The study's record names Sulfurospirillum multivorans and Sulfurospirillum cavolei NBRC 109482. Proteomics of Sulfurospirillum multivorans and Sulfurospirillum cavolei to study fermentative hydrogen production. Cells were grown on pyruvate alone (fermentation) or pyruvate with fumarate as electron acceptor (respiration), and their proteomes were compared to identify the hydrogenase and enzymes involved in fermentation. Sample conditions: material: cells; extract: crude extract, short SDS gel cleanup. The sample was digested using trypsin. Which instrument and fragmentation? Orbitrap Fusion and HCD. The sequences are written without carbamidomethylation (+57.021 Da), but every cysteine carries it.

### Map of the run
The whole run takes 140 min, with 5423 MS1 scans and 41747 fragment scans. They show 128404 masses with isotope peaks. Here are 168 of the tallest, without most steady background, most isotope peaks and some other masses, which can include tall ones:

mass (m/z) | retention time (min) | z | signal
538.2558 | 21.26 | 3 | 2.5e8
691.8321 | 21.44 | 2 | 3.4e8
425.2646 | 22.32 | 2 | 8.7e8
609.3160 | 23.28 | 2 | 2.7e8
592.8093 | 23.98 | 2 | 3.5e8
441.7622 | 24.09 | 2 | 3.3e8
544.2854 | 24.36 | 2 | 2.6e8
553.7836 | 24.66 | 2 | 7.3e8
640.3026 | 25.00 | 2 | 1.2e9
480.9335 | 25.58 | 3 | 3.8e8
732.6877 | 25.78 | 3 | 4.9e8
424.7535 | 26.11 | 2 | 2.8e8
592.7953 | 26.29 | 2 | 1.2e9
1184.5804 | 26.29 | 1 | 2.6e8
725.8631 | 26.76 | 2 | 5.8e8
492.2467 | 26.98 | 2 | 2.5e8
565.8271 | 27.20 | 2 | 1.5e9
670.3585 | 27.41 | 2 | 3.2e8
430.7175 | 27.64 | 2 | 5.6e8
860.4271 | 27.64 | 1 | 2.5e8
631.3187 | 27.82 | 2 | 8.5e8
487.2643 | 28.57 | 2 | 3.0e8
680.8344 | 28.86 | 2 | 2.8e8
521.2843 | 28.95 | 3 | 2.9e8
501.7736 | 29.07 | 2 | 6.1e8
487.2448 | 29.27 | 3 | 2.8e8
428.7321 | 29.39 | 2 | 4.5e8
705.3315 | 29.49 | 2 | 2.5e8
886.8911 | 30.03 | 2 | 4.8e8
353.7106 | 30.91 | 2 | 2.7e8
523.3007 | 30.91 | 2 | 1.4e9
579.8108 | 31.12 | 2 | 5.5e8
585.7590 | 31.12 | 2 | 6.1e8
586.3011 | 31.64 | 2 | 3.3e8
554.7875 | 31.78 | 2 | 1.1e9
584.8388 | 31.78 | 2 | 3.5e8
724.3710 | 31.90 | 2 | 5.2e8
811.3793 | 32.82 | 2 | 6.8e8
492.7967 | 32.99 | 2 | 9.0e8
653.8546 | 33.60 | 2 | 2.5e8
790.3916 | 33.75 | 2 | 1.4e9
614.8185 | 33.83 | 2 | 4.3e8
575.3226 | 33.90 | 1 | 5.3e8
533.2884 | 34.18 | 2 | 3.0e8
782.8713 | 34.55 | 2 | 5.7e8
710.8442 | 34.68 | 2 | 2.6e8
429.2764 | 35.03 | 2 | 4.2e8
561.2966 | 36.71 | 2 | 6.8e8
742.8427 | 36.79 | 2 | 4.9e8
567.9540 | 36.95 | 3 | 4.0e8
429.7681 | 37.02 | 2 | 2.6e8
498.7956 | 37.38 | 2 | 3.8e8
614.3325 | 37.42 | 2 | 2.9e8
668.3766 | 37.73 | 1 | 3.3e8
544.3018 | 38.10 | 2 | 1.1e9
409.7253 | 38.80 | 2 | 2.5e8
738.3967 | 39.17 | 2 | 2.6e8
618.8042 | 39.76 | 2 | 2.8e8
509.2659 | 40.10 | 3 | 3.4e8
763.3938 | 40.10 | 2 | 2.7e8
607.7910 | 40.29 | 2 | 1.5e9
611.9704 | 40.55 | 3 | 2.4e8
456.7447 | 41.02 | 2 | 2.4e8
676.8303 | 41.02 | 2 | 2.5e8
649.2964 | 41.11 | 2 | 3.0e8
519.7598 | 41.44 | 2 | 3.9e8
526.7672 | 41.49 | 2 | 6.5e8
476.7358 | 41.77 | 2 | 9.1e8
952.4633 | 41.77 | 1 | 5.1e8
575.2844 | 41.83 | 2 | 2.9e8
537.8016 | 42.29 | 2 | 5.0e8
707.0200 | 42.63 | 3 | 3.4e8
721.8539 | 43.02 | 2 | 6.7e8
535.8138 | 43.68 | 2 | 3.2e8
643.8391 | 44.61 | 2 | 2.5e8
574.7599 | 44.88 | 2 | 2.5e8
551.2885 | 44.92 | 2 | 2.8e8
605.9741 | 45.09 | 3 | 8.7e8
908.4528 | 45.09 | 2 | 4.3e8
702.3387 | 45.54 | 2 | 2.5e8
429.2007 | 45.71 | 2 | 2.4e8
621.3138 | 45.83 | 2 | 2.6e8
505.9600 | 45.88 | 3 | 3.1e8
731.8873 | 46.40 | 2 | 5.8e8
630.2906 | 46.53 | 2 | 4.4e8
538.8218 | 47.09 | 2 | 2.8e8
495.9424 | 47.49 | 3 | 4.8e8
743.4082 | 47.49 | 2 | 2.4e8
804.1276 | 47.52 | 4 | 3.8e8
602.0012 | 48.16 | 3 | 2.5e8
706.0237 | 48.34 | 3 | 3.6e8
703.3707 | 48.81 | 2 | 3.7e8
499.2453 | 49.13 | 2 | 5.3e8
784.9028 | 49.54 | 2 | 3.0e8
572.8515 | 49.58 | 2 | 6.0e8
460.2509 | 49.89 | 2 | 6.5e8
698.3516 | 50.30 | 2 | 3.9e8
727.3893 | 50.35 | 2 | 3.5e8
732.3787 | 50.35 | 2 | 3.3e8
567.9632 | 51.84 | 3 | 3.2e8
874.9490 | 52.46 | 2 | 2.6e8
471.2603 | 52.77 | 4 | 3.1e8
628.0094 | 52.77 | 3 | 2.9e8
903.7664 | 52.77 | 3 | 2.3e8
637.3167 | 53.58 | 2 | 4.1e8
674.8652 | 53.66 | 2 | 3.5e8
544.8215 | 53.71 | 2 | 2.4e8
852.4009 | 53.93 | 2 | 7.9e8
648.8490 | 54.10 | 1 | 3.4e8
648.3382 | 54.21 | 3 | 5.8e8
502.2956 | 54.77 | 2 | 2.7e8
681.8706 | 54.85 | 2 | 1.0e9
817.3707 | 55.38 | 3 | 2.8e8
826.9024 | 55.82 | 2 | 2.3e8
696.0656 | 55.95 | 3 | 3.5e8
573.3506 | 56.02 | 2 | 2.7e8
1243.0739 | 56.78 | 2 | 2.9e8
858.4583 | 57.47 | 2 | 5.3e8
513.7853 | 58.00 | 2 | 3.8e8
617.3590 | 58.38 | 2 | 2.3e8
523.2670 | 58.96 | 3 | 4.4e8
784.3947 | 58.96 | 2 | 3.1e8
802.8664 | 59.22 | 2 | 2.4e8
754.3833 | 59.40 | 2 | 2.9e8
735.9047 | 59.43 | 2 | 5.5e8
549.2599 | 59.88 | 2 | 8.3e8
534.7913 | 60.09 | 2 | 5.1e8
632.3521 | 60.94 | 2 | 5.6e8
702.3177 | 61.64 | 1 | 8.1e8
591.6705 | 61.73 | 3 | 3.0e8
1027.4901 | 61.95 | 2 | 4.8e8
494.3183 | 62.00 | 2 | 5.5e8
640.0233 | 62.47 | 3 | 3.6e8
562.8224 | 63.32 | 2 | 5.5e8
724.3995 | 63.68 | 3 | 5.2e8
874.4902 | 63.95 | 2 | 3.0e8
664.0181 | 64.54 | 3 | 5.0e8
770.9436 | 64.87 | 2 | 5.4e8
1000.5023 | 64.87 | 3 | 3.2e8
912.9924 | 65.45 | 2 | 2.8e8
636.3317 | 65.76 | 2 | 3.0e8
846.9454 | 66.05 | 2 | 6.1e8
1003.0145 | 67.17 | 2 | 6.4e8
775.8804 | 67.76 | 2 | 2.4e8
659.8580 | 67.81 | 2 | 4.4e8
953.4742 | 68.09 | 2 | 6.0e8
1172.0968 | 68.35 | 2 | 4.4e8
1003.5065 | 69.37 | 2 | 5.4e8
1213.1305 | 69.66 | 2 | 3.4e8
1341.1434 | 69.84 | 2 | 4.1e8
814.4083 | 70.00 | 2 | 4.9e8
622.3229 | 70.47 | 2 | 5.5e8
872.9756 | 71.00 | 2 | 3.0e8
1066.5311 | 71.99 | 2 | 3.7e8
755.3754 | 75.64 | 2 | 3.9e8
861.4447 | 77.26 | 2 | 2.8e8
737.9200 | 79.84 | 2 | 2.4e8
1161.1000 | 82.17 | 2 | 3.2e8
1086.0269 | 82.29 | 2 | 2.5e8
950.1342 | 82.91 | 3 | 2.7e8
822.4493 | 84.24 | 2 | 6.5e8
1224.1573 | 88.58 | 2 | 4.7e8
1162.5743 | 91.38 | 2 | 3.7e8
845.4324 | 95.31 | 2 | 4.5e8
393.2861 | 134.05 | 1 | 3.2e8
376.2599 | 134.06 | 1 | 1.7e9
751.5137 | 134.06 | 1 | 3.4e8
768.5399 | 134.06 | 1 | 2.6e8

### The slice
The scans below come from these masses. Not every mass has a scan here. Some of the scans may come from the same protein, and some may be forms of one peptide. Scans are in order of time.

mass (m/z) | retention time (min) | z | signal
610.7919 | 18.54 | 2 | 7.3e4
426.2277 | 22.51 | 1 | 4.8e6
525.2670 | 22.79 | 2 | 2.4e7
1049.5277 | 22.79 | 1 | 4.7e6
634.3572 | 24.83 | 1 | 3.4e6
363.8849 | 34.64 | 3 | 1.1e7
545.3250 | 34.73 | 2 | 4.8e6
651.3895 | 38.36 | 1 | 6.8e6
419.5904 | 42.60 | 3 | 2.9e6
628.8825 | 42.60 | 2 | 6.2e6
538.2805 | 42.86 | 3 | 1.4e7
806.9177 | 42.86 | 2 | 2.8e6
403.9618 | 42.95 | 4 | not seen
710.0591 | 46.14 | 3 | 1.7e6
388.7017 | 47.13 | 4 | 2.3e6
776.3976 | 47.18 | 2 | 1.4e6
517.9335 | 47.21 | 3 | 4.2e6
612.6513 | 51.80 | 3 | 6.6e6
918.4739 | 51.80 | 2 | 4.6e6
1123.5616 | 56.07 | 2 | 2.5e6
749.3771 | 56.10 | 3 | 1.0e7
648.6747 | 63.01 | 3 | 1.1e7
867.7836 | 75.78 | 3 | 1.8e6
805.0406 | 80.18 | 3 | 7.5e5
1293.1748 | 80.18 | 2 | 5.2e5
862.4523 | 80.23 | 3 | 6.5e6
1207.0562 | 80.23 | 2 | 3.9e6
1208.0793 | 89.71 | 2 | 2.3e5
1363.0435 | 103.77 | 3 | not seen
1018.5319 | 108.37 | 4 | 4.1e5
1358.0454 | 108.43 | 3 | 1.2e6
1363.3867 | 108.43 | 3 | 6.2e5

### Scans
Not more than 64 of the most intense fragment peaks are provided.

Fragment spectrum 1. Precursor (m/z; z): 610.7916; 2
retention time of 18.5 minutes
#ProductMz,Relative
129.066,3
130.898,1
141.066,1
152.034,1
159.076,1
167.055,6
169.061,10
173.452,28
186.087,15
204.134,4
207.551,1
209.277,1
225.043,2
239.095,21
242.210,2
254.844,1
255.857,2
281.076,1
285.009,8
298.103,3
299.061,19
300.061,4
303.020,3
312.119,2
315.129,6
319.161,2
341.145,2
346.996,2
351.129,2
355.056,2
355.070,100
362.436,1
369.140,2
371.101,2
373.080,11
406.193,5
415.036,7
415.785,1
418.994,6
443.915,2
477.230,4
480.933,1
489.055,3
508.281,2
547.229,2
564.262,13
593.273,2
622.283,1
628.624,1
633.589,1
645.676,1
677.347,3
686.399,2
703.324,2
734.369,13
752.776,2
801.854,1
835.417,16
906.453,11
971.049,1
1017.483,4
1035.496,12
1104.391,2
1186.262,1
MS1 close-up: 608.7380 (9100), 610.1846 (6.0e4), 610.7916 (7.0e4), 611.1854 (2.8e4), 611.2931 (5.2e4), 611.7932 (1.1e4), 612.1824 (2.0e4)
Top hit: GQEATGISASDGK
How sure: near certain
Source protein: Amidophosphoribosyltransferase (purF, A0AA86E199)
Fragment matches: 204.134: y2, 319.161: y3, 406.193: y4, 477.230: y5, 564.262: y6, 677.347: y7, 734.369: y8, 835.417: y9, 906.453: y10, 1035.496: y11, 186.087: b2, 315.129: b3, 1017.483: y11-H2O, 169.061: b2-NH3, 298.103: b3-NH3, 369.140: b4-NH3

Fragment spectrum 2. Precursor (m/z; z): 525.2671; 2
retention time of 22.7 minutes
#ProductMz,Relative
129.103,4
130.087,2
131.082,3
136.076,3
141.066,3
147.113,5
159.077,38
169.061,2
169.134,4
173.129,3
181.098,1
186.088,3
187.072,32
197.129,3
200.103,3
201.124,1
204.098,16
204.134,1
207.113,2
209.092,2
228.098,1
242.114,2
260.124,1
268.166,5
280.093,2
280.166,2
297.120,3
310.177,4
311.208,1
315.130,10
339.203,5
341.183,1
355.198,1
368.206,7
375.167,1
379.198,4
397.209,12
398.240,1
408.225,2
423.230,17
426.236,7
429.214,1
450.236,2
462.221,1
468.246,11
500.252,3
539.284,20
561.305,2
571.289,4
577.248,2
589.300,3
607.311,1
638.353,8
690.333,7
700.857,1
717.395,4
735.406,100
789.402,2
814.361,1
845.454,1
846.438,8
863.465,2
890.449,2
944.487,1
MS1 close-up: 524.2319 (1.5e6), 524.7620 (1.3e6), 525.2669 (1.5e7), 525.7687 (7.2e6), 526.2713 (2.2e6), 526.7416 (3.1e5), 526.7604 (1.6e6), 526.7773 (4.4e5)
Top hit: DAQPVAASYK
How sure: near certain
Source protein: Amidophosphoribosyltransferase (purF, A0AA86E199)
Fragment matches: 147.113: y1, 310.177: y2, 397.209: y3, 468.246: y4, 539.284: y5, 638.353: y6, 735.406: y7, 368.206: y7^2, 863.465: y8, 187.072: b2, 315.130: b3, 129.103: y1-H2O, 130.087: y1-NH3, 379.198: y3-H2O, 450.236: y4-H2O, 717.395: y7-H2O, 845.454: y8-H2O, 846.438: y8-NH3, 423.230: y8-H2O^2, 169.061: b2-H2O, 297.120: b3-H2O, 159.077: a2, 169.134: internal-PV-CO, 197.129: internal-PV, 200.103: internal-AQ, 268.166: internal-PVA, 339.203: internal-PVAA, 426.236: internal-PVAAS, 589.300: internal-PVAASY, 136.076: imm. Y

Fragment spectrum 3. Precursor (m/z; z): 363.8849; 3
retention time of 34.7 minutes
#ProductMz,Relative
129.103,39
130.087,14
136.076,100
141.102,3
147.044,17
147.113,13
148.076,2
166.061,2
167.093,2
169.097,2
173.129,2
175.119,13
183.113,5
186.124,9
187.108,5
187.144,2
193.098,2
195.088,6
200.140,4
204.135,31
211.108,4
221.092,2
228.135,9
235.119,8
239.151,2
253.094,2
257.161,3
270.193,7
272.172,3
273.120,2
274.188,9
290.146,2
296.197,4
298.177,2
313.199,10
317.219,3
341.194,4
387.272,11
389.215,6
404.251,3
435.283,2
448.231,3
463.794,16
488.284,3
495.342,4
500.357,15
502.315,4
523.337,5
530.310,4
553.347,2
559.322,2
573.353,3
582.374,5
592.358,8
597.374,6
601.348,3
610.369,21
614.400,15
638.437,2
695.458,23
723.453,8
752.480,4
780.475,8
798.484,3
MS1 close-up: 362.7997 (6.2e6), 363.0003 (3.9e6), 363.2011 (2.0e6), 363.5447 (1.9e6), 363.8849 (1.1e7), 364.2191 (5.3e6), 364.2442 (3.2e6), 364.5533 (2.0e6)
Top hit: YGVRPLSIGK
How sure: near certain
Source protein: Amidophosphoribosyltransferase (purF, A0AA86E199)
Fragment matches: 147.113: y1, 204.135: y2, 317.219: y3, 404.251: y4, 435.283: y8^2, 463.794: y9^2, 221.092: b2, 129.103: y1-H2O, 130.087: y1-NH3, 186.124: y2-H2O, 187.108: y2-NH3, 752.480: y7-H2O, 193.098: a2, 298.177: internal-PLS, 313.199: internal-GVR, 136.076: imm. Y

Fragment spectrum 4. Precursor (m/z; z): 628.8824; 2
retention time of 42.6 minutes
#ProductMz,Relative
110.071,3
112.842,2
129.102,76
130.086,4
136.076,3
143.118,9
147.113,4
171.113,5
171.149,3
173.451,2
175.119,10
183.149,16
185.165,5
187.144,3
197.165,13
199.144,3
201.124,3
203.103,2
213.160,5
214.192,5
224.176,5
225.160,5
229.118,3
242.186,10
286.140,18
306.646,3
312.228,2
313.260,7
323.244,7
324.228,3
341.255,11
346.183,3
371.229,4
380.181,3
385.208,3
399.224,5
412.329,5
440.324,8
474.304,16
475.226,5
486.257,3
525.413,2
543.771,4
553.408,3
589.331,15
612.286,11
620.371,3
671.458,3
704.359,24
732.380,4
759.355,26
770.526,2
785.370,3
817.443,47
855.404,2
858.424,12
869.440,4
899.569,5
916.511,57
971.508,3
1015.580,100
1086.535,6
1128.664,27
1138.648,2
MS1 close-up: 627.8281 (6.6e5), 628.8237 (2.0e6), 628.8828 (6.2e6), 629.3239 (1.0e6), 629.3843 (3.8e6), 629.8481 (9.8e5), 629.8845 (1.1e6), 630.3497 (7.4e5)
Top hit: KIVVIDDSIVR
How sure: near certain
Source protein: Amidophosphoribosyltransferase (purF, A0AA86E199)
Fragment matches: 175.119: y1, 474.304: y4, 589.331: y5, 704.359: y6, 817.443: y7, 916.511: y8, 1015.580: y9, 1128.664: y10, 242.186: b2, 341.255: b3, 440.324: b4, 553.408: b5, 224.176: b2-H2O, 225.160: b2-NH3, 323.244: b3-H2O, 324.228: b3-NH3, 214.192: a2, 313.260: a3, 412.329: a4, 525.413: a5, 620.371: prec-NH3^2, 171.149: internal-VV-CO, 185.165: internal-IV-CO, 199.144: internal-VV, 201.124: internal-SI, 213.160: internal-IV, 229.118: internal-ID, 312.228: internal-IVV

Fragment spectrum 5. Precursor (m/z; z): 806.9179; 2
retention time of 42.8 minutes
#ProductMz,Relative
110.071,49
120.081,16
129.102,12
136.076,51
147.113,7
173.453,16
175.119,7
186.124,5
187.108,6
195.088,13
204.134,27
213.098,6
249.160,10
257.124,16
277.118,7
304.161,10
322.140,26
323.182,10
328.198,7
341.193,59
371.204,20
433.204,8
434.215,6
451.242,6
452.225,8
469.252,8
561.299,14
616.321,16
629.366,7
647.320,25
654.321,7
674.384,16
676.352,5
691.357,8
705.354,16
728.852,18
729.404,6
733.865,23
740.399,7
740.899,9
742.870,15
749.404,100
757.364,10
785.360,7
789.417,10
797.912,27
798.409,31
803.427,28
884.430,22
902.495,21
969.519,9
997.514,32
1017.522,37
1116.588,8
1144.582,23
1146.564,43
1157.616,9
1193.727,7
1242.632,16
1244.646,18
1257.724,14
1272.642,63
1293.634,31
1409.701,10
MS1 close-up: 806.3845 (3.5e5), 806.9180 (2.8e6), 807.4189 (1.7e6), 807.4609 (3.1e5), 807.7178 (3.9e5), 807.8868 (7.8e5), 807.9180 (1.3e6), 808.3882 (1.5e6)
Top hit: DVRPGEMVIFQHGK
How sure: near certain
Source protein: Amidophosphoribosyltransferase (purF, A0AA86E199)
Fragment matches: 147.113: y1, 204.134: y2, 341.193: y3, 469.252: y4, 616.321: y5, 729.404: y6, 1242.632: y11, 749.404: y13^2, 371.204: b3, 654.321: b6, 785.360: b7, 884.430: b8, 997.514: b9, 1144.582: b10, 1272.642: b11, 1409.701: b12, 705.354: b12^2, 733.865: b13^2, 129.102: y1-H2O, 186.124: y2-H2O, 323.182: y3-H2O, 451.242: y4-H2O, 452.225: y4-NH3, 691.357: y12-NH3^2, 740.399: y13-H2O^2, 187.108: a2, 757.364: a7, 969.519: a9, 1116.588: a10, 1244.646: a11, 797.912: prec-H2O^2, 798.409: prec-NH3^2, 195.088: internal-HG, 110.071: imm. H, 120.081: imm. F, 740.899: y13-H2O^2 M+1
Probably mixed in: TGYFEDVEIKEER [z=2] - 175.119: y1, 304.161: y2, 322.140: b3, 433.204: y3, 561.299: y4, 674.384: y5, 803.427: y6, 902.495: y7, 1017.522: y8, 1146.564: y9, 1293.634: y10

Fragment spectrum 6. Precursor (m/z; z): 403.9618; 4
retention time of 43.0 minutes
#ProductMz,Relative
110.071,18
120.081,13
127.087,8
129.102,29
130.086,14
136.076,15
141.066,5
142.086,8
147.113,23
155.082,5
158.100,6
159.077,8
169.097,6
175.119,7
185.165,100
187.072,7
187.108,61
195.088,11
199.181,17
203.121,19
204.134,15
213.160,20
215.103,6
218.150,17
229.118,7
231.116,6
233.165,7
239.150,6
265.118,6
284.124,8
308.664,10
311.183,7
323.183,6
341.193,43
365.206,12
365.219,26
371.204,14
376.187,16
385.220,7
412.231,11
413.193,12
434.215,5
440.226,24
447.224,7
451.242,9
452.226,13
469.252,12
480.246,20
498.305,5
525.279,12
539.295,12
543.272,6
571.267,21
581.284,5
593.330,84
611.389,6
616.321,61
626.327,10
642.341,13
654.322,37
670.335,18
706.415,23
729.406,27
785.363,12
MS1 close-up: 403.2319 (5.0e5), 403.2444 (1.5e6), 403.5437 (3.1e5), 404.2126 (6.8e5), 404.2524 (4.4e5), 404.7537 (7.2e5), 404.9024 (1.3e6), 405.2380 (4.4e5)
Same neutral mass as scan 5, at another charge and at about the same time. Recurring here: that scan's b6, b7, y1, y2, y3, y4, y5 and y6.
Top hit: DVRPGEMVIFQHGK
How sure: near certain
Source protein: Amidophosphoribosyltransferase (purF, A0AA86E199)
Fragment matches: 147.113: y1, 204.134: y2, 341.193: y3, 469.252: y4, 616.321: y5, 308.664: y5^2, 729.406: y6, 365.206: y6^2, 215.103: b2, 371.204: b3, 525.279: b5, 654.322: b6, 785.363: b7, 129.102: y1-H2O, 130.086: y1-NH3, 323.183: y3-H2O, 451.242: y4-H2O, 452.226: y4-NH3, 187.108: a2, 626.327: a6, 284.124: internal-PGE, 311.183: internal-RPG, 413.193: internal-FQH, 440.226: internal-RPGE, 110.071: imm. H, 120.081: imm. F

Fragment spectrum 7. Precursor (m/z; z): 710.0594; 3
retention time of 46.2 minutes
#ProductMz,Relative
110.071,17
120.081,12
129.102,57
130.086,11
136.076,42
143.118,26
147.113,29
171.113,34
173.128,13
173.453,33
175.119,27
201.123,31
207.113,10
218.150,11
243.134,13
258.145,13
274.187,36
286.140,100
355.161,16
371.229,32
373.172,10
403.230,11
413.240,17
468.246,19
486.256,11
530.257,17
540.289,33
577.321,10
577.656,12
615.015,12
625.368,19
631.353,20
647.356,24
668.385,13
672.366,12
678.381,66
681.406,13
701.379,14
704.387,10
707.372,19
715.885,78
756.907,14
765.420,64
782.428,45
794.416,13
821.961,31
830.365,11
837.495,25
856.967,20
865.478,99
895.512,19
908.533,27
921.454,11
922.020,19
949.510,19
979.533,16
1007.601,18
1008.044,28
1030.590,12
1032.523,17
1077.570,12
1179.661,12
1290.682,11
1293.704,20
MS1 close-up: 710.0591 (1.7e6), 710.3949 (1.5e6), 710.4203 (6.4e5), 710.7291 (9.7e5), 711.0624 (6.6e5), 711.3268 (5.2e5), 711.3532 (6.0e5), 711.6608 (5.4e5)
Top hit: LGDISIVHNGNLINKHEVR
How sure: near certain
Source protein: Amidophosphoribosyltransferase (purF, A0AA86E199)
Fragment matches: 175.119: y1, 274.187: y2, 403.230: y3, 540.289: y4, 668.385: y5, 782.428: y6, 895.512: y7, 1179.661: y10, 1293.704: y11, 647.356: y11^2, 715.885: y12^2, 765.420: y13^2, 821.961: y14^2, 865.478: y15^2, 922.020: y16^2, 615.015: y16^3, 979.533: y17^2, 1008.044: y18^2, 672.366: y18^3, 171.113: b2, 286.140: b3, 486.256: b5, 949.510: b9, 707.372: y12-NH3^2, 756.907: y13-NH3^2, 856.967: y15-NH3^2, 468.246: b5-H2O, 143.118: a2, 258.145: a3, 704.387: prec-NH3^3, 173.128: internal-IS-CO, 201.123: internal-IS, 373.172: internal-GDIS, 110.071: imm. H

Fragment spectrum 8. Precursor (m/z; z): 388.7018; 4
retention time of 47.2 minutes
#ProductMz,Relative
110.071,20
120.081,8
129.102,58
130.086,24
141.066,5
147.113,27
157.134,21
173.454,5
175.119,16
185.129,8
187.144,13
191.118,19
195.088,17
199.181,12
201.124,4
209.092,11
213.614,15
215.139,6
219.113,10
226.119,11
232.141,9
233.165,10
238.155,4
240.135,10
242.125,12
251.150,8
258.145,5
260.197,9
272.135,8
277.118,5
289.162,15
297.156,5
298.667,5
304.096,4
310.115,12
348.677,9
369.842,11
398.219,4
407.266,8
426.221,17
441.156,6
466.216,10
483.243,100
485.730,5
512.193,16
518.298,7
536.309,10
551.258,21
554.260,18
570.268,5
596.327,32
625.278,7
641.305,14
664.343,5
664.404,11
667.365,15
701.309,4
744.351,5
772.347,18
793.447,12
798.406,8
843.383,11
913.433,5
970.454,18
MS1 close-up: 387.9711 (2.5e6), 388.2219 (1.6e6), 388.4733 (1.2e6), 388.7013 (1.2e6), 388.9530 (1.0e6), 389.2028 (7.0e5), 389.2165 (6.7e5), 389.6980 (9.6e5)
Top hit: LAFLHGDMAIGHNR
How sure: near certain
Source protein: Amidophosphoribosyltransferase (purF, A0AA86E199)
Fragment matches: 175.119: y1, 289.162: y2, 426.221: y3, 213.614: y3^2, 483.243: y4, 242.125: y4^2, 596.327: y5, 298.667: y5^2, 667.365: y6, 798.406: y7, 913.433: y8, 970.454: y9, 485.730: y9^2, 554.260: y10^2, 369.842: y10^3, 185.129: b2, 272.135: y2-NH3, 466.216: y4-NH3, 157.134: a2, 191.118: internal-AF-CO, 195.088: internal-HG, 219.113: internal-AF, 251.150: internal-LH, 304.096: internal-GDM, 310.115: internal-HGD, 398.219: internal-FLH, 441.156: internal-HGDM, 110.071: imm. H, 120.081: imm. F
Probably mixed in: ANKVETLEKEFIK [z=4] - 147.113: y1, 260.197: y2, 407.266: y3, 536.309: y4, 664.404: y5, 793.447: y6

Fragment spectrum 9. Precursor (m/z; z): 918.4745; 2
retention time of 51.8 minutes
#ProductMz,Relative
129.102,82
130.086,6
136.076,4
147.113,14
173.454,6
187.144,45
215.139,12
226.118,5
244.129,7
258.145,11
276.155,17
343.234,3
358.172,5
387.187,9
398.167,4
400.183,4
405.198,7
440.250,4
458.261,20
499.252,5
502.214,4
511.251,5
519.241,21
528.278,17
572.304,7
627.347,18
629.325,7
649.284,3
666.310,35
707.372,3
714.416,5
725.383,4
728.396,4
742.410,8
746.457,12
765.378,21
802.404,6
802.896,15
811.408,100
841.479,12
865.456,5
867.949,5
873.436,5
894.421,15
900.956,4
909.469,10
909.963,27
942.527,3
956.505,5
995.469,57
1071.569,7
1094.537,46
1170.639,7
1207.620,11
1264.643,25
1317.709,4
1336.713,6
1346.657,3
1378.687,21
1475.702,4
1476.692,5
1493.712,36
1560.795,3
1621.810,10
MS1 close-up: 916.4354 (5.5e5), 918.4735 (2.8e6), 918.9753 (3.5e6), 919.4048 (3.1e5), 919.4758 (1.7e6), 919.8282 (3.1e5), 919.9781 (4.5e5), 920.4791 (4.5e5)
Top hit: TIKDNGLVTEVFNEEK
How sure: near certain
Source protein: Amidophosphoribosyltransferase (purF, A0AA86E199)
Fragment matches: 147.113: y1, 276.155: y2, 405.198: y3, 519.241: y4, 666.310: y5, 765.378: y6, 894.421: y7, 995.469: y8, 1094.537: y9, 1207.620: y10, 1264.643: y11, 1378.687: y12, 1493.712: y13, 1621.810: y14, 811.408: y14^2, 867.949: y15^2, 215.139: b2, 343.234: b3, 458.261: b4, 572.304: b5, 629.325: b6, 742.410: b7, 841.479: b8, 942.527: b9, 1071.569: b10, 1170.639: b11, 1317.709: b12, 1560.795: b14, 129.102: y1-H2O, 130.086: y1-NH3, 258.145: y2-H2O, 387.187: y3-H2O, 502.214: y4-NH3, 649.284: y5-NH3, 1475.702: y13-H2O, 1476.692: y13-NH3, 802.404: y14-H2O^2, 802.896: y14-NH3^2, 440.250: b4-H2O, 725.383: b7-NH3, 707.372: b13-H2O^2, 187.144: a2, 714.416: a7, 909.469: prec-H2O^2, 909.963: prec-NH3^2, 244.129: internal-KD, 358.172: internal-KDN, 400.183: internal-DNGL

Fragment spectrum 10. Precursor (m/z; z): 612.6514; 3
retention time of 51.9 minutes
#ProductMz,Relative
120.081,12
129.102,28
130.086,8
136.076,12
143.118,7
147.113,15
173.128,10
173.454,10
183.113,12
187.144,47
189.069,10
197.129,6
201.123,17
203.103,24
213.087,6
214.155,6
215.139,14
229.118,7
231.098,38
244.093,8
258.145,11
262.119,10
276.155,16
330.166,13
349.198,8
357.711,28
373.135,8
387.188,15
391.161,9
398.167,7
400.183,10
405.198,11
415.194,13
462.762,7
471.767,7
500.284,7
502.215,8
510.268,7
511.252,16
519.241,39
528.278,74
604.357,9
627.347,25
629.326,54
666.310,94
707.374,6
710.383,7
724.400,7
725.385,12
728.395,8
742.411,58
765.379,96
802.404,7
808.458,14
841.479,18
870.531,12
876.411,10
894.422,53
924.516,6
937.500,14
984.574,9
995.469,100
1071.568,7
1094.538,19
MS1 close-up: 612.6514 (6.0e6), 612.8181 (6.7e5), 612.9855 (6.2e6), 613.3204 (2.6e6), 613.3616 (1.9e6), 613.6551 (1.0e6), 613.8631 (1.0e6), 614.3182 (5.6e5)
Same neutral mass as scan 9, at another charge and at about the same time. Recurring here: that scan's y2, y3, y4, y5, y6, y7, y8 and y9.
Top hit: TIKDNGLVTEVFNEEK
How sure: near certain
Source protein: Amidophosphoribosyltransferase (purF, A0AA86E199)
Fragment matches: 147.113: y1, 276.155: y2, 405.198: y3, 203.103: y3^2, 519.241: y4, 666.310: y5, 765.379: y6, 894.422: y7, 995.469: y8, 1094.538: y9, 215.139: b2, 629.326: b6, 742.411: b7, 841.479: b8, 471.767: b9^2, 1071.568: b10, 129.102: y1-H2O, 130.086: y1-NH3, 258.145: y2-H2O, 387.188: y3-H2O, 502.215: y4-NH3, 876.411: y7-H2O, 802.404: y14-H2O^2, 197.129: b2-H2O, 724.400: b7-H2O, 725.385: b7-NH3, 924.516: b9-H2O, 462.762: b9-H2O^2, 707.374: b13-H2O^2, 187.144: a2, 173.128: internal-VT-CO, 183.113: internal-VT-H2O, 201.123: internal-VT, 213.087: internal-TE-H2O, 229.118: internal-EV, 231.098: internal-TE, 244.093: internal-NE, 262.119: internal-FN, 330.166: internal-VTE, 373.135: internal-NEE, 391.161: internal-FNE, 400.183: internal-DNGL, 415.194: internal-KDNG, 120.081: imm. F

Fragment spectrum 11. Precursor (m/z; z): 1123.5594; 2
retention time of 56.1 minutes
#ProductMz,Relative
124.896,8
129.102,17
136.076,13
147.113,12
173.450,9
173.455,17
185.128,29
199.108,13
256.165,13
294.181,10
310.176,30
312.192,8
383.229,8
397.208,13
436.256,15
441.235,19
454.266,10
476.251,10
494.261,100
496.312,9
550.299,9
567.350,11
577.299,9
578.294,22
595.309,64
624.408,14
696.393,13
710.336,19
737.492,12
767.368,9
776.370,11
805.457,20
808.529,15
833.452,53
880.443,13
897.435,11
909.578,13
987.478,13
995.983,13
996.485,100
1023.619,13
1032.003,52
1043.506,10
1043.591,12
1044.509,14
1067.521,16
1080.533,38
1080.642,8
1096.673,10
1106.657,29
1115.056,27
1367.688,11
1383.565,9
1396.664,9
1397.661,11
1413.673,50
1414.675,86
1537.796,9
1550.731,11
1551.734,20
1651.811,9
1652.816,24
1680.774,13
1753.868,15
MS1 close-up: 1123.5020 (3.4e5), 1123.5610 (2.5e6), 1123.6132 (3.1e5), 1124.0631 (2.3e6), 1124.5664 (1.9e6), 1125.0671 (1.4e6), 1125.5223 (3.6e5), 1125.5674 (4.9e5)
Top hit: IAAPTIEHPCLYGIDTPSYK
How sure: near certain
Source protein: Amidophosphoribosyltransferase (purF, A0AA86E199)
Fragment matches: 147.113: y1, 310.176: y2, 397.208: y3, 494.261: y4, 595.309: y5, 710.336: y6, 880.443: y8, 1043.506: y9, 1413.673: y12, 1550.731: y13, 995.983: y17^2, 185.128: b2, 256.165: b3, 454.266: b5, 567.350: b6, 696.393: b7, 833.452: b8, 1651.811: b15, 129.102: y1-H2O, 476.251: y4-H2O, 577.299: y5-H2O, 987.478: y17-NH3^2, 436.256: b5-H2O, 805.457: a8, 1115.056: prec-NH3^2, 199.108: internal-PT, 294.181: internal-PTI-H2O, 312.192: internal-PTI, 383.229: internal-APTI, 441.235: internal-PTIE, 578.294: internal-PTIEH, 136.076: imm. Y, 1414.675: y12 M+1

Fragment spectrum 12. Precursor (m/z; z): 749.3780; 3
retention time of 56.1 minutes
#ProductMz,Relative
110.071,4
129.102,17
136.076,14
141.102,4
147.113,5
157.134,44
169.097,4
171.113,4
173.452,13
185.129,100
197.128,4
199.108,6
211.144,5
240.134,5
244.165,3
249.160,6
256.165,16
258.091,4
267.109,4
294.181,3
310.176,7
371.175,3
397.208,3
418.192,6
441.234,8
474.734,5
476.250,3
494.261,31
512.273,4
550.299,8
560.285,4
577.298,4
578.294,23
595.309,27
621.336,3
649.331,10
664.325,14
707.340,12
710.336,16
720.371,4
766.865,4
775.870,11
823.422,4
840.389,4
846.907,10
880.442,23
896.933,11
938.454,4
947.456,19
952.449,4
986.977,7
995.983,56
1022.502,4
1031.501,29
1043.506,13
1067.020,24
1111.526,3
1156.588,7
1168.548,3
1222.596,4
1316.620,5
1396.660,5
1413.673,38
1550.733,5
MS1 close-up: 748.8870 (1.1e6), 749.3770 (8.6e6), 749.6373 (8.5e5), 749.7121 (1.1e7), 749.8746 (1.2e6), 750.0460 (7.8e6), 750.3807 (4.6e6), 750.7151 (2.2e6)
Same neutral mass as scan 11, in a different charge state and at about the same time. The peaks in common include that scan's y4, y5, y6, y8, y9, y12, y13 and y17^2.
Top hit: IAAPTIEHPCLYGIDTPSYK
How sure: near certain
Source protein: Amidophosphoribosyltransferase (purF, A0AA86E199)
Fragment matches: 147.113: y1, 310.176: y2, 397.208: y3, 199.108: y3^2, 494.261: y4, 595.309: y5, 710.336: y6, 823.422: y7, 880.442: y8, 1043.506: y9, 1156.588: y10, 1316.620: y11, 1413.673: y12, 707.340: y12^2, 1550.733: y13, 775.870: y13^2, 840.389: y14^2, 896.933: y15^2, 947.456: y16^2, 995.983: y17^2, 664.325: y17^3, 1031.501: y18^2, 1067.020: y19^2, 185.129: b2, 256.165: b3, 129.102: y1-H2O, 476.250: y4-H2O, 577.298: y5-H2O, 766.865: y13-H2O^2, 938.454: y16-H2O^2, 986.977: y17-H2O^2, 1022.502: y18-H2O^2, 157.134: a2, 141.102: internal-AP-CO, 169.097: internal-AP, 171.113: internal-GI, 240.134: internal-AAP, 258.091: internal-PC, 267.109: internal-EH, 371.175: internal-PCL, 441.234: internal-PTIE, 578.294: internal-PTIEH, 110.071: imm. H, 136.076: imm. Y

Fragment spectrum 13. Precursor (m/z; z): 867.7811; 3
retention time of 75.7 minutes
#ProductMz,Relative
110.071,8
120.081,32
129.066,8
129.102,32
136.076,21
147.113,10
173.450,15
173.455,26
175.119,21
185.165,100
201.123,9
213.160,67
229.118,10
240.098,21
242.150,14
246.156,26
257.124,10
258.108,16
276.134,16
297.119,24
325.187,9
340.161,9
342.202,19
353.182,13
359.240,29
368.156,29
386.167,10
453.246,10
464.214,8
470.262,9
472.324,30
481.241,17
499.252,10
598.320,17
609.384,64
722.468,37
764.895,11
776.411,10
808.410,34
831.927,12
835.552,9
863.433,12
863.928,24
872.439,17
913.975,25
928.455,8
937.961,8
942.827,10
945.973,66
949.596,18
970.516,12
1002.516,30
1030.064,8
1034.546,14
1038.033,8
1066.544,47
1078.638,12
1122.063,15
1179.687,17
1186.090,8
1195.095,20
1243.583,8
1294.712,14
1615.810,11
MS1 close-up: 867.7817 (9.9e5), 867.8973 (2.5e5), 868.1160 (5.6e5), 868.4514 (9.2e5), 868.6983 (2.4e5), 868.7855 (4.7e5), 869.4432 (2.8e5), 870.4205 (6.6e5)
Top hit: LVEQGAIFQSSM(ox)DTENIIHLIAR
How sure: near certain
Source protein: Amidophosphoribosyltransferase (purF, A0AA86E199)
Fragment matches: 175.119: y1, 246.156: y2, 359.240: y3, 472.324: y4, 609.384: y5, 722.468: y6, 835.552: y7, 949.596: y8, 1078.638: y9, 1179.687: y10, 1294.712: y11, 764.895: y13^2, 1615.810: y14, 808.410: y14^2, 872.439: y15^2, 945.973: y16^2, 1002.516: y17^2, 1038.033: y18^2, 1066.544: y19^2, 1195.095: y21^2, 213.160: b2, 342.202: b3, 470.262: b4, 598.320: b6, 1122.063: b20^2, 776.411: y14-CH4SO^2, 863.433: y15-H2O^2, 863.928: y15-NH3^2, 913.975: y16-CH4SO^2, 970.516: y17-CH4SO^2, 1034.546: y19-CH4SO^2, 1186.090: y21-H2O^2, 185.165: a2, 129.066: internal-GA, 201.123: internal-VE-CO, 229.118: internal-VE, 240.098: internal-EQ-H2O, 242.150: internal-GAI, 257.124: internal-QGA, 258.108: internal-EQ, 276.134: internal-FQ, 386.167: internal-EQGA, 110.071: imm. H, 120.081: imm. F

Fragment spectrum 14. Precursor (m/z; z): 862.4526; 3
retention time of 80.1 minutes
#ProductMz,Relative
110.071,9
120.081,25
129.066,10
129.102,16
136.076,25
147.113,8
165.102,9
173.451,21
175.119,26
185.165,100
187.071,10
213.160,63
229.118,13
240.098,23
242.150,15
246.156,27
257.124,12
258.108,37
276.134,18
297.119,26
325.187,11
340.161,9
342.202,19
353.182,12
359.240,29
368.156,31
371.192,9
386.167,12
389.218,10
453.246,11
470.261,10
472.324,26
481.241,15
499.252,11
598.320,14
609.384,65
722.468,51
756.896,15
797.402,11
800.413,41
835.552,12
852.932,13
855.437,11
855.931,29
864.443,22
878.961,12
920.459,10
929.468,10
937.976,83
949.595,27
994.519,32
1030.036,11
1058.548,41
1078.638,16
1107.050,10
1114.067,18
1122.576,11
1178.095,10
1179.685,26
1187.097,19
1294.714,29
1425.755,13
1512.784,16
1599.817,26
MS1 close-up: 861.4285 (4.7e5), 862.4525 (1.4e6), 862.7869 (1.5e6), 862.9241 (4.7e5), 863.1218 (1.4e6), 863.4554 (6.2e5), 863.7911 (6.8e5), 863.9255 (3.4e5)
Compared with scan 13, the neutral mass is about 15.99 Da lighter. Shared peaks include scan 13's y4, y5, y6, y7, y8, y9, y10 and y11. Shifted by that mass, divided by the ion's charge: scan 13's b20^2 to 1114.067, y13^2 to 756.896, y14 to 1599.817, y14^2 to 800.413, y15^2 to 864.443.
Top hit: LVEQGAIFQSSMDTENIIHLIAR
How sure: near certain
Source protein: Amidophosphoribosyltransferase (purF, A0AA86E199)
Fragment matches: 175.119: y1, 246.156: y2, 359.240: y3, 472.324: y4, 609.384: y5, 722.468: y6, 835.552: y7, 949.595: y8, 1078.638: y9, 1179.685: y10, 1294.714: y11, 1425.755: y12, 1512.784: y13, 756.896: y13^2, 1599.817: y14, 800.413: y14^2, 864.443: y15^2, 937.976: y16^2, 994.519: y17^2, 1030.036: y18^2, 1058.548: y19^2, 1122.576: y20^2, 1187.097: y21^2, 213.160: b2, 342.202: b3, 470.261: b4, 598.320: b6, 1114.067: b20^2, 855.437: y15-H2O^2, 855.931: y15-NH3^2, 929.468: y16-NH3^2, 1178.095: y21-H2O^2, 185.165: a2, 129.066: internal-GA, 229.118: internal-VE, 240.098: internal-EQ-H2O, 242.150: internal-GAI, 257.124: internal-QGA, 258.108: internal-EQ, 276.134: internal-FQ, 386.167: internal-EQGA, 389.218: internal-IFQ, 110.071: imm. H, 120.081: imm. F

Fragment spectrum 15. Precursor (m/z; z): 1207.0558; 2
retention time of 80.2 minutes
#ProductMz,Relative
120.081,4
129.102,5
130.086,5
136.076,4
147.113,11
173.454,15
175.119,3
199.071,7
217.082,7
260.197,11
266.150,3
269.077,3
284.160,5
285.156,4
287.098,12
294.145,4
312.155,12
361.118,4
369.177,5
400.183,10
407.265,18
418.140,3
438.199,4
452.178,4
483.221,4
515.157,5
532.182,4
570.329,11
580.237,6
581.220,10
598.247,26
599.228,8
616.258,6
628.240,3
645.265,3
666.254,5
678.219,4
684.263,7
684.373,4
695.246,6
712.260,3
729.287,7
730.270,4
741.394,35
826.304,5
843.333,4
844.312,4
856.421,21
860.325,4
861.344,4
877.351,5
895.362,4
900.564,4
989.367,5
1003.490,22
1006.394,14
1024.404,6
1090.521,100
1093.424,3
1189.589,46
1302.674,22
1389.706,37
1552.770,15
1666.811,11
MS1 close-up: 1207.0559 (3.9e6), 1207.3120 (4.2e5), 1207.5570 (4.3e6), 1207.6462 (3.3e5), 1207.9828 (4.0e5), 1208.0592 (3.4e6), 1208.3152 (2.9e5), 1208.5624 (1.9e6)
Top hit: ESIGNDMNYSLVSFDGNYFIK
How sure: near certain
Source protein: Amidophosphoribosyltransferase (purF, A0AA86E199)
Fragment matches: 147.113: y1, 260.197: y2, 407.265: y3, 570.329: y4, 684.373: y5, 741.394: y6, 856.421: y7, 1003.490: y8, 1090.521: y9, 1189.589: y10, 1302.674: y11, 1389.706: y12, 1552.770: y13, 1666.811: y14, 217.082: b2, 616.258: b6, 861.344: b8, 1024.404: b9, 129.102: y1-H2O, 130.086: y1-NH3, 199.071: b2-H2O, 312.155: b3-H2O, 369.177: b4-H2O, 483.221: b5-H2O, 598.247: b6-H2O, 599.228: b6-NH3, 729.287: b7-H2O, 730.270: b7-NH3, 843.333: b8-H2O, 844.312: b8-NH3, 1006.394: b9-H2O, 1093.424: b10-H2O, 285.156: internal-IGN, 287.098: internal-GND, 361.118: internal-NDM, 400.183: internal-IGND, 418.140: internal-GNDM, 120.081: imm. F, 136.076: imm. Y

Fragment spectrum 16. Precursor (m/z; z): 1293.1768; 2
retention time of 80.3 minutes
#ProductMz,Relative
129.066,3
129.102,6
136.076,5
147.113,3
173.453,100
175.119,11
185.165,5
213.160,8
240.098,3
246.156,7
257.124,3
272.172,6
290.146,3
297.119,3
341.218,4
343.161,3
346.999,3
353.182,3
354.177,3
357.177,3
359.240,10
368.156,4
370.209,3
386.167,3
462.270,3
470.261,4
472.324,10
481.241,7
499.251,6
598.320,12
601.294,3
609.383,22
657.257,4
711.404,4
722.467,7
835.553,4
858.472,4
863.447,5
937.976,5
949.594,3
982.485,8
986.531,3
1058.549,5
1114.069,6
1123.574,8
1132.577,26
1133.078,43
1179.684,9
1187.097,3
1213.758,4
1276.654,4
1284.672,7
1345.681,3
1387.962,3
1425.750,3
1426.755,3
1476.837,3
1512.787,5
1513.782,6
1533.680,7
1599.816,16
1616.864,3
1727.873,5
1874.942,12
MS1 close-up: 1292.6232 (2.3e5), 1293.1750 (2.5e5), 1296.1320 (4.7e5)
The same neutral mass as scan 14, in a different charge state and at about the same time. Recurring here: scan 14's y8, y10, y12, y13, y14, y16^2, y19^2 and y21^2.
Top hit: LVEQGAIFQSSMDTENIIHLIAR
How sure: near certain
Source protein: Amidophosphoribosyltransferase (purF, A0AA86E199)
Fragment matches: 175.119: y1, 246.156: y2, 359.240: y3, 472.324: y4, 609.383: y5, 722.467: y6, 835.553: y7, 949.594: y8, 1179.684: y10, 1425.750: y12, 1512.787: y13, 1599.816: y14, 1727.873: y15, 1874.942: y16, 937.976: y16^2, 1058.549: y19^2, 1187.097: y21^2, 213.160: b2, 470.261: b4, 598.320: b6, 711.404: b7, 858.472: b8, 986.531: b9, 185.165: a2, 1284.672: prec-NH3^2, 257.124: internal-QGA, 341.218: internal-NII, 357.177: internal-VEQ, 370.209: internal-QGAI, 386.167: internal-EQGA, 1426.755: y12 M+1, 1513.782: y13 M+1

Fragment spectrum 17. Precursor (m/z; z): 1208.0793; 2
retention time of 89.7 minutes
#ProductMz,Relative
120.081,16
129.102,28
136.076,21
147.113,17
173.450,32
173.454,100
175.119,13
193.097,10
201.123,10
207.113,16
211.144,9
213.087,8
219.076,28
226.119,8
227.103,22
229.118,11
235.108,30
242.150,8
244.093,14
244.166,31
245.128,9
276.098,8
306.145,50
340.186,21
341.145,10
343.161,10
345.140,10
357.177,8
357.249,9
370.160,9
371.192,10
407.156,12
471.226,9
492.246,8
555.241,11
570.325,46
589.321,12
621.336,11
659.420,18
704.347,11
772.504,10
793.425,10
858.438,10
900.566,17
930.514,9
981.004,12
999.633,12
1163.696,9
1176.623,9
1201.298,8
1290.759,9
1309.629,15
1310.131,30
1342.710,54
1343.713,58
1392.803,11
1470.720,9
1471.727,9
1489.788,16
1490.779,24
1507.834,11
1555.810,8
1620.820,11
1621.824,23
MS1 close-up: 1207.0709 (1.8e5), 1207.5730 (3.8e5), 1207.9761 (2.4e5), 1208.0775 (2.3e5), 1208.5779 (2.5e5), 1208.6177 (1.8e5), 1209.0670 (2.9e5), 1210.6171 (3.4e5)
Top hit: EGGYIVASETCALDLVDAEFVR selected as M+1
How sure: toss-up
Source protein: Amidophosphoribosyltransferase (purF, A0AA86E199), if the peptide is right
Fragment matches: 175.119: y1, 621.336: y5, 1176.623: y10, 704.347: y12^2, 244.093: b3, 407.156: b4, 120.081: imm. F, 136.076: imm. Y

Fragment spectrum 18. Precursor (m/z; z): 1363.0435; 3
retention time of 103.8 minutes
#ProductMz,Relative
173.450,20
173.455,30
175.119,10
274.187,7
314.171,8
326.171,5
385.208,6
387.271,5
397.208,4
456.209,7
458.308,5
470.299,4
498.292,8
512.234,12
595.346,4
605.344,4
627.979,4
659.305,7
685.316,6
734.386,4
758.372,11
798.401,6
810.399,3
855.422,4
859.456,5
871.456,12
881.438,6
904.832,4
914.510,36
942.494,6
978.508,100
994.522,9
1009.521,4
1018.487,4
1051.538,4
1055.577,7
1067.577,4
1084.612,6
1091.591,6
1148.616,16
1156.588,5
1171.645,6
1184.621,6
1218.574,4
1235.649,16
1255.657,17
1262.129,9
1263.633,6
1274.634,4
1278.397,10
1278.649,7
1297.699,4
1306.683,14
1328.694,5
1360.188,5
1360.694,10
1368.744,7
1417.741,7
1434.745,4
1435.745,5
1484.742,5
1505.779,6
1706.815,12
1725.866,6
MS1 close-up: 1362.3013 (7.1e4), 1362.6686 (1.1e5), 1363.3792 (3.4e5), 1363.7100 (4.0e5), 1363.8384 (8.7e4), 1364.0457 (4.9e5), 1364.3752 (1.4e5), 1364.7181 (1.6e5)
Top hit: LAELAPVEADFVIPVPDSGVSAALGYAQASGIPFEM(ox)AIVR
How sure: near certain
Source protein: Amidophosphoribosyltransferase (purF, A0AA86E199)
Fragment matches: 175.119: y1, 274.187: y2, 387.271: y3, 458.308: y4, 605.344: y5, 734.386: y6, 978.508: y8, 1091.591: y9, 1148.616: y10, 1235.649: y11, 1306.683: y12, 1434.745: y13, 1505.779: y14, 1725.866: y16, 1262.129: y25^2, 1360.188: y27^2, 314.171: b3, 498.292: b5, 595.346: b6, 1009.521: b10, 1156.588: b11, 1255.657: b12, 1368.744: b13, 914.510: y8-CH4SO, 1084.612: y10-CH4SO, 1171.645: y11-CH4SO, 470.299: a5, 326.171: internal-PVE, 385.208: internal-AELA, 397.208: internal-APVE, 456.209: internal-PDSGV, 512.234: internal-PVEAD, 659.305: internal-PVEADF, 1360.694: y27^2 M+1, 1435.745: y13 M+1

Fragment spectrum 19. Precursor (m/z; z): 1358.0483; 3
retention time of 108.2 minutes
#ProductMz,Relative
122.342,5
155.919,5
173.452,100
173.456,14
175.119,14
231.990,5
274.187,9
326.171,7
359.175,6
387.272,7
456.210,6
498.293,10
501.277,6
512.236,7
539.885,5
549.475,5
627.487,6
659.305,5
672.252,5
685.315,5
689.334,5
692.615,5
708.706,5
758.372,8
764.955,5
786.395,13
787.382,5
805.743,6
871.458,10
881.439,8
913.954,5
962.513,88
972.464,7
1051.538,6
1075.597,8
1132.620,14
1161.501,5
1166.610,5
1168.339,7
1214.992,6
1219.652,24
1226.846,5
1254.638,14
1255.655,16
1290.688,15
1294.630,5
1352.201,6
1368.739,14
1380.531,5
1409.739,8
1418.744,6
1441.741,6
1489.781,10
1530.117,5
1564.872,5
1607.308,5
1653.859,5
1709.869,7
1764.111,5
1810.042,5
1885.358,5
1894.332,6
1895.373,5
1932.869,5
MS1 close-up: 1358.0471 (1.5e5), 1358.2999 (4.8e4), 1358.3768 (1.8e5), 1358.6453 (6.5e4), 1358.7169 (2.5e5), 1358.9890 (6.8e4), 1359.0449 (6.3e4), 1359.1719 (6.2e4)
Top hit: LAELAPVEADFVIPVPDSGVSAALGYAQASGIPFEMAIVR selected as M+1
How sure: very likely
Source protein: Amidophosphoribosyltransferase (purF, A0AA86E199)
Fragment matches: 175.119: y1, 274.187: y2, 387.272: y3, 962.513: y8, 1075.597: y9, 1132.620: y10, 1219.652: y11, 1290.688: y12, 1418.744: y13, 1489.781: y14, 1709.869: y16, 1352.201: y27^2, 498.293: b5, 1255.655: b12, 1368.739: b13, 1564.872: b15, 326.171: internal-PVE, 456.210: internal-PDSGV, 512.236: internal-PVEAD, 659.305: internal-PVEADF, 689.334: internal-PFEMAI

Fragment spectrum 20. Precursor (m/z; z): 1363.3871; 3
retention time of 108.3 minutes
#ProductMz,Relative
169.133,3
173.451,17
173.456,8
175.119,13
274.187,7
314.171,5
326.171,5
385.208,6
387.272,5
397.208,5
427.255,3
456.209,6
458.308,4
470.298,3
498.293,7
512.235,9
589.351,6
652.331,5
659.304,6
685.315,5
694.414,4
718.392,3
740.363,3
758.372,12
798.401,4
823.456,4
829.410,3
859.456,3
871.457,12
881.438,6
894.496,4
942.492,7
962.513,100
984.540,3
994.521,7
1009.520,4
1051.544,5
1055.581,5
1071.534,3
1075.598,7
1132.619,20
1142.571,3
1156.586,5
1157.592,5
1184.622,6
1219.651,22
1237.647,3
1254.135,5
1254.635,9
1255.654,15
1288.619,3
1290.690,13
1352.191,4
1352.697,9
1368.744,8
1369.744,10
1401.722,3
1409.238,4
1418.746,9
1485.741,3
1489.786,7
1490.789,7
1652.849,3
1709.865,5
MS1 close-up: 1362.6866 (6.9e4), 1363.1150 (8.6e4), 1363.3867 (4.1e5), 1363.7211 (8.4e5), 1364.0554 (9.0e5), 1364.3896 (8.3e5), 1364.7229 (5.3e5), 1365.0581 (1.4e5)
Top hit: LAELAPVEADFVIP(ox)VPDSGVSAALGYAQASGIPFEMAIVR selected as M+1
How sure: very likely
Not ruled out: LAELAPVEADFVIPVP(ox)DSGVSAALGYAQASGIPFEMAIVR selected as M+1 (long shot)
Source protein: Amidophosphoribosyltransferase (purF, A0AA86E199)
Fragment matches under the best match: 175.119: y1, 274.187: y2, 387.272: y3, 458.308: y4, 589.351: y5, 718.392: y6, 962.513: y8, 1075.598: y9, 1132.619: y10, 1219.651: y11, 1290.690: y12, 1418.746: y13, 1489.786: y14, 1652.849: y15, 1709.865: y16, 1254.135: y25^2, 314.171: b3, 427.255: b4, 498.293: b5, 694.414: b7, 823.456: b8, 894.496: b9, 1009.520: b10, 1156.586: b11, 1255.654: b12, 1368.744: b13, 1401.722: y13-NH3, 1237.647: b12-H2O, 470.298: a5, 326.171: internal-PVE, 385.208: internal-AELA, 397.208: internal-APVE, 456.209: internal-PDSGV, 512.235: internal-PVEAD, 659.304: internal-PVEADF, 1157.592: b11 M+1, 1254.635: y25^2 M+1, 1369.744: b13 M+1, 1490.789: y14 M+1

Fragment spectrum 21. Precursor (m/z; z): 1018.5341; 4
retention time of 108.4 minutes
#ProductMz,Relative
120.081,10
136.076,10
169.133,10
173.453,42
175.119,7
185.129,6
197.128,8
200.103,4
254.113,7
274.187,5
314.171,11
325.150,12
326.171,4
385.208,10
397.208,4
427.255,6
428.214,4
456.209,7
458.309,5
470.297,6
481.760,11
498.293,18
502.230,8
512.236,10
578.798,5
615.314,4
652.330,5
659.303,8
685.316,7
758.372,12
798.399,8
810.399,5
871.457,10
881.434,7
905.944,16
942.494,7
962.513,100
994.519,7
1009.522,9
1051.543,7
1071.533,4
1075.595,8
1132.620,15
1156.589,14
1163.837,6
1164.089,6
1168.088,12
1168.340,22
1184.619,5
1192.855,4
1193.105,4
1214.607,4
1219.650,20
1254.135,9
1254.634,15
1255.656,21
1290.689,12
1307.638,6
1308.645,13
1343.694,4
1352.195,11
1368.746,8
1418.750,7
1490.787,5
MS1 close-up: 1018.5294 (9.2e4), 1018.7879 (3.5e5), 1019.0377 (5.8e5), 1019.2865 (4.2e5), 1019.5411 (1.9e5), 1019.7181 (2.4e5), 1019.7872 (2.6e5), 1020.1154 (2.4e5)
Against scan 18, this peptide measures about 16.00 Da lighter. Shared peaks include that scan's b5, b10, b11, b12, b13, y1, y2 and y4. Shifted by that mass: that scan's y8 to 962.513, y9 to 1075.595, y10 to 1132.620, y11 to 1219.650, y12 to 1290.689.
Top hit: LAELAPVEADFVIPVPDSGVSAALGYAQASGIPFEMAIVR
How sure: very likely
Source protein: Amidophosphoribosyltransferase (purF, A0AA86E199)
Fragment matches: 175.119: y1, 274.187: y2, 458.309: y4, 962.513: y8, 481.760: y8^2, 1075.595: y9, 1132.620: y10, 1219.650: y11, 1290.689: y12, 1418.750: y13, 1254.135: y25^2, 1352.195: y27^2, 185.129: b2, 314.171: b3, 427.255: b4, 498.293: b5, 1009.522: b10, 1156.589: b11, 1255.656: b12, 1368.746: b13, 1343.694: y27-NH3^2, 470.297: a5, 169.133: internal-PV-CO, 197.128: internal-PV, 200.103: internal-AQ, 326.171: internal-PVE, 385.208: internal-AELA, 397.208: internal-APVE, 456.209: internal-PDSGV, 512.236: internal-PVEAD, 659.303: internal-PVEADF, 120.081: imm. F, 136.076: imm. Y, 1254.634: y25^2 M+1

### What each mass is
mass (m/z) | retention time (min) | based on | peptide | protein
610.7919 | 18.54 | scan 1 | GQEATGISASDGK | purF
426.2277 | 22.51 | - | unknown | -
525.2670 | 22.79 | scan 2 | DAQPVAASYK | purF
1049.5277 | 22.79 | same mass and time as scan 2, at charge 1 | DAQPVAASYK | purF
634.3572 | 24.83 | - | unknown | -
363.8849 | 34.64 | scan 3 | YGVRPLSIGK | purF
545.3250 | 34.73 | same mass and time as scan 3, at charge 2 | YGVRPLSIGK | purF
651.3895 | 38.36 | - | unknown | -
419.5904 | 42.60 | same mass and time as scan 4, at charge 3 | KIVVIDDSIVR | purF
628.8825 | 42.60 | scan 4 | KIVVIDDSIVR | purF
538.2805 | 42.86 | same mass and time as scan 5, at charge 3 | DVRPGEMVIFQHGK | purF
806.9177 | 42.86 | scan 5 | DVRPGEMVIFQHGK | purF
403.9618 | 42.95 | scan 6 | DVRPGEMVIFQHGK | purF
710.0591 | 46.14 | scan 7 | LGDISIVHNGNLINKHEVR | purF
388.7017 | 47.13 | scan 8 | LAFLHGDMAIGHNR | purF
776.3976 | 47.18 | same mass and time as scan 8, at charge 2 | LAFLHGDMAIGHNR | purF
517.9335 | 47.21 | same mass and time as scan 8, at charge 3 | LAFLHGDMAIGHNR | purF
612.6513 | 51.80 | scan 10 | TIKDNGLVTEVFNEEK | purF
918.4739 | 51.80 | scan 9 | TIKDNGLVTEVFNEEK | purF
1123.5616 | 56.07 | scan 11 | IAAPTIEHPCLYGIDTPSYK | purF
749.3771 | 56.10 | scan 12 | IAAPTIEHPCLYGIDTPSYK | purF
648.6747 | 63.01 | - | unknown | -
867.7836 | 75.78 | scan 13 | LVEQGAIFQSSM(ox)DTENIIHLIAR | purF
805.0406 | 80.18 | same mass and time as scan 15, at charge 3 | ESIGNDMNYSLVSFDGNYFIK | purF
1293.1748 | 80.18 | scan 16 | LVEQGAIFQSSMDTENIIHLIAR | purF
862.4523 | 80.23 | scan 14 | LVEQGAIFQSSMDTENIIHLIAR | purF
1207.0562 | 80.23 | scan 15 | ESIGNDMNYSLVSFDGNYFIK | purF
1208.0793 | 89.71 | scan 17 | EGGYIVASETCALDLVDAEFVR selected as M+1 (only a guess) | purF, if the peptide is right
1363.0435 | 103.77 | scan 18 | LAELAPVEADFVIPVPDSGVSAALGYAQASGIPFEM(ox)AIVR | purF
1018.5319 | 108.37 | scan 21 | LAELAPVEADFVIPVPDSGVSAALGYAQASGIPFEMAIVR | purF
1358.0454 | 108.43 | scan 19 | LAELAPVEADFVIPVPDSGVSAALGYAQASGIPFEMAIVR selected as M+1 | purF
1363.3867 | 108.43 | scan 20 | LAELAPVEADFVIP(ox)VPDSGVSAALGYAQASGIPFEMAIVR selected as M+1 (site uncertain) | purF

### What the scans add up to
- Scans 1, 2, 3, 4, 5, 6, 7, 8, 9, 10, 11, 12, 13, 14, 15, 16, 18, 19, 20 and 21: 12 peptides of Amidophosphoribosyltransferase (purF, A0AA86E199). These scans cover residues 28-40, 44-73, 84-112, 115-137, 175-184, 209-222, 268-307, 342-352, 375-394 and 425-445 of its 445 residues. Scan 17 may belong here too.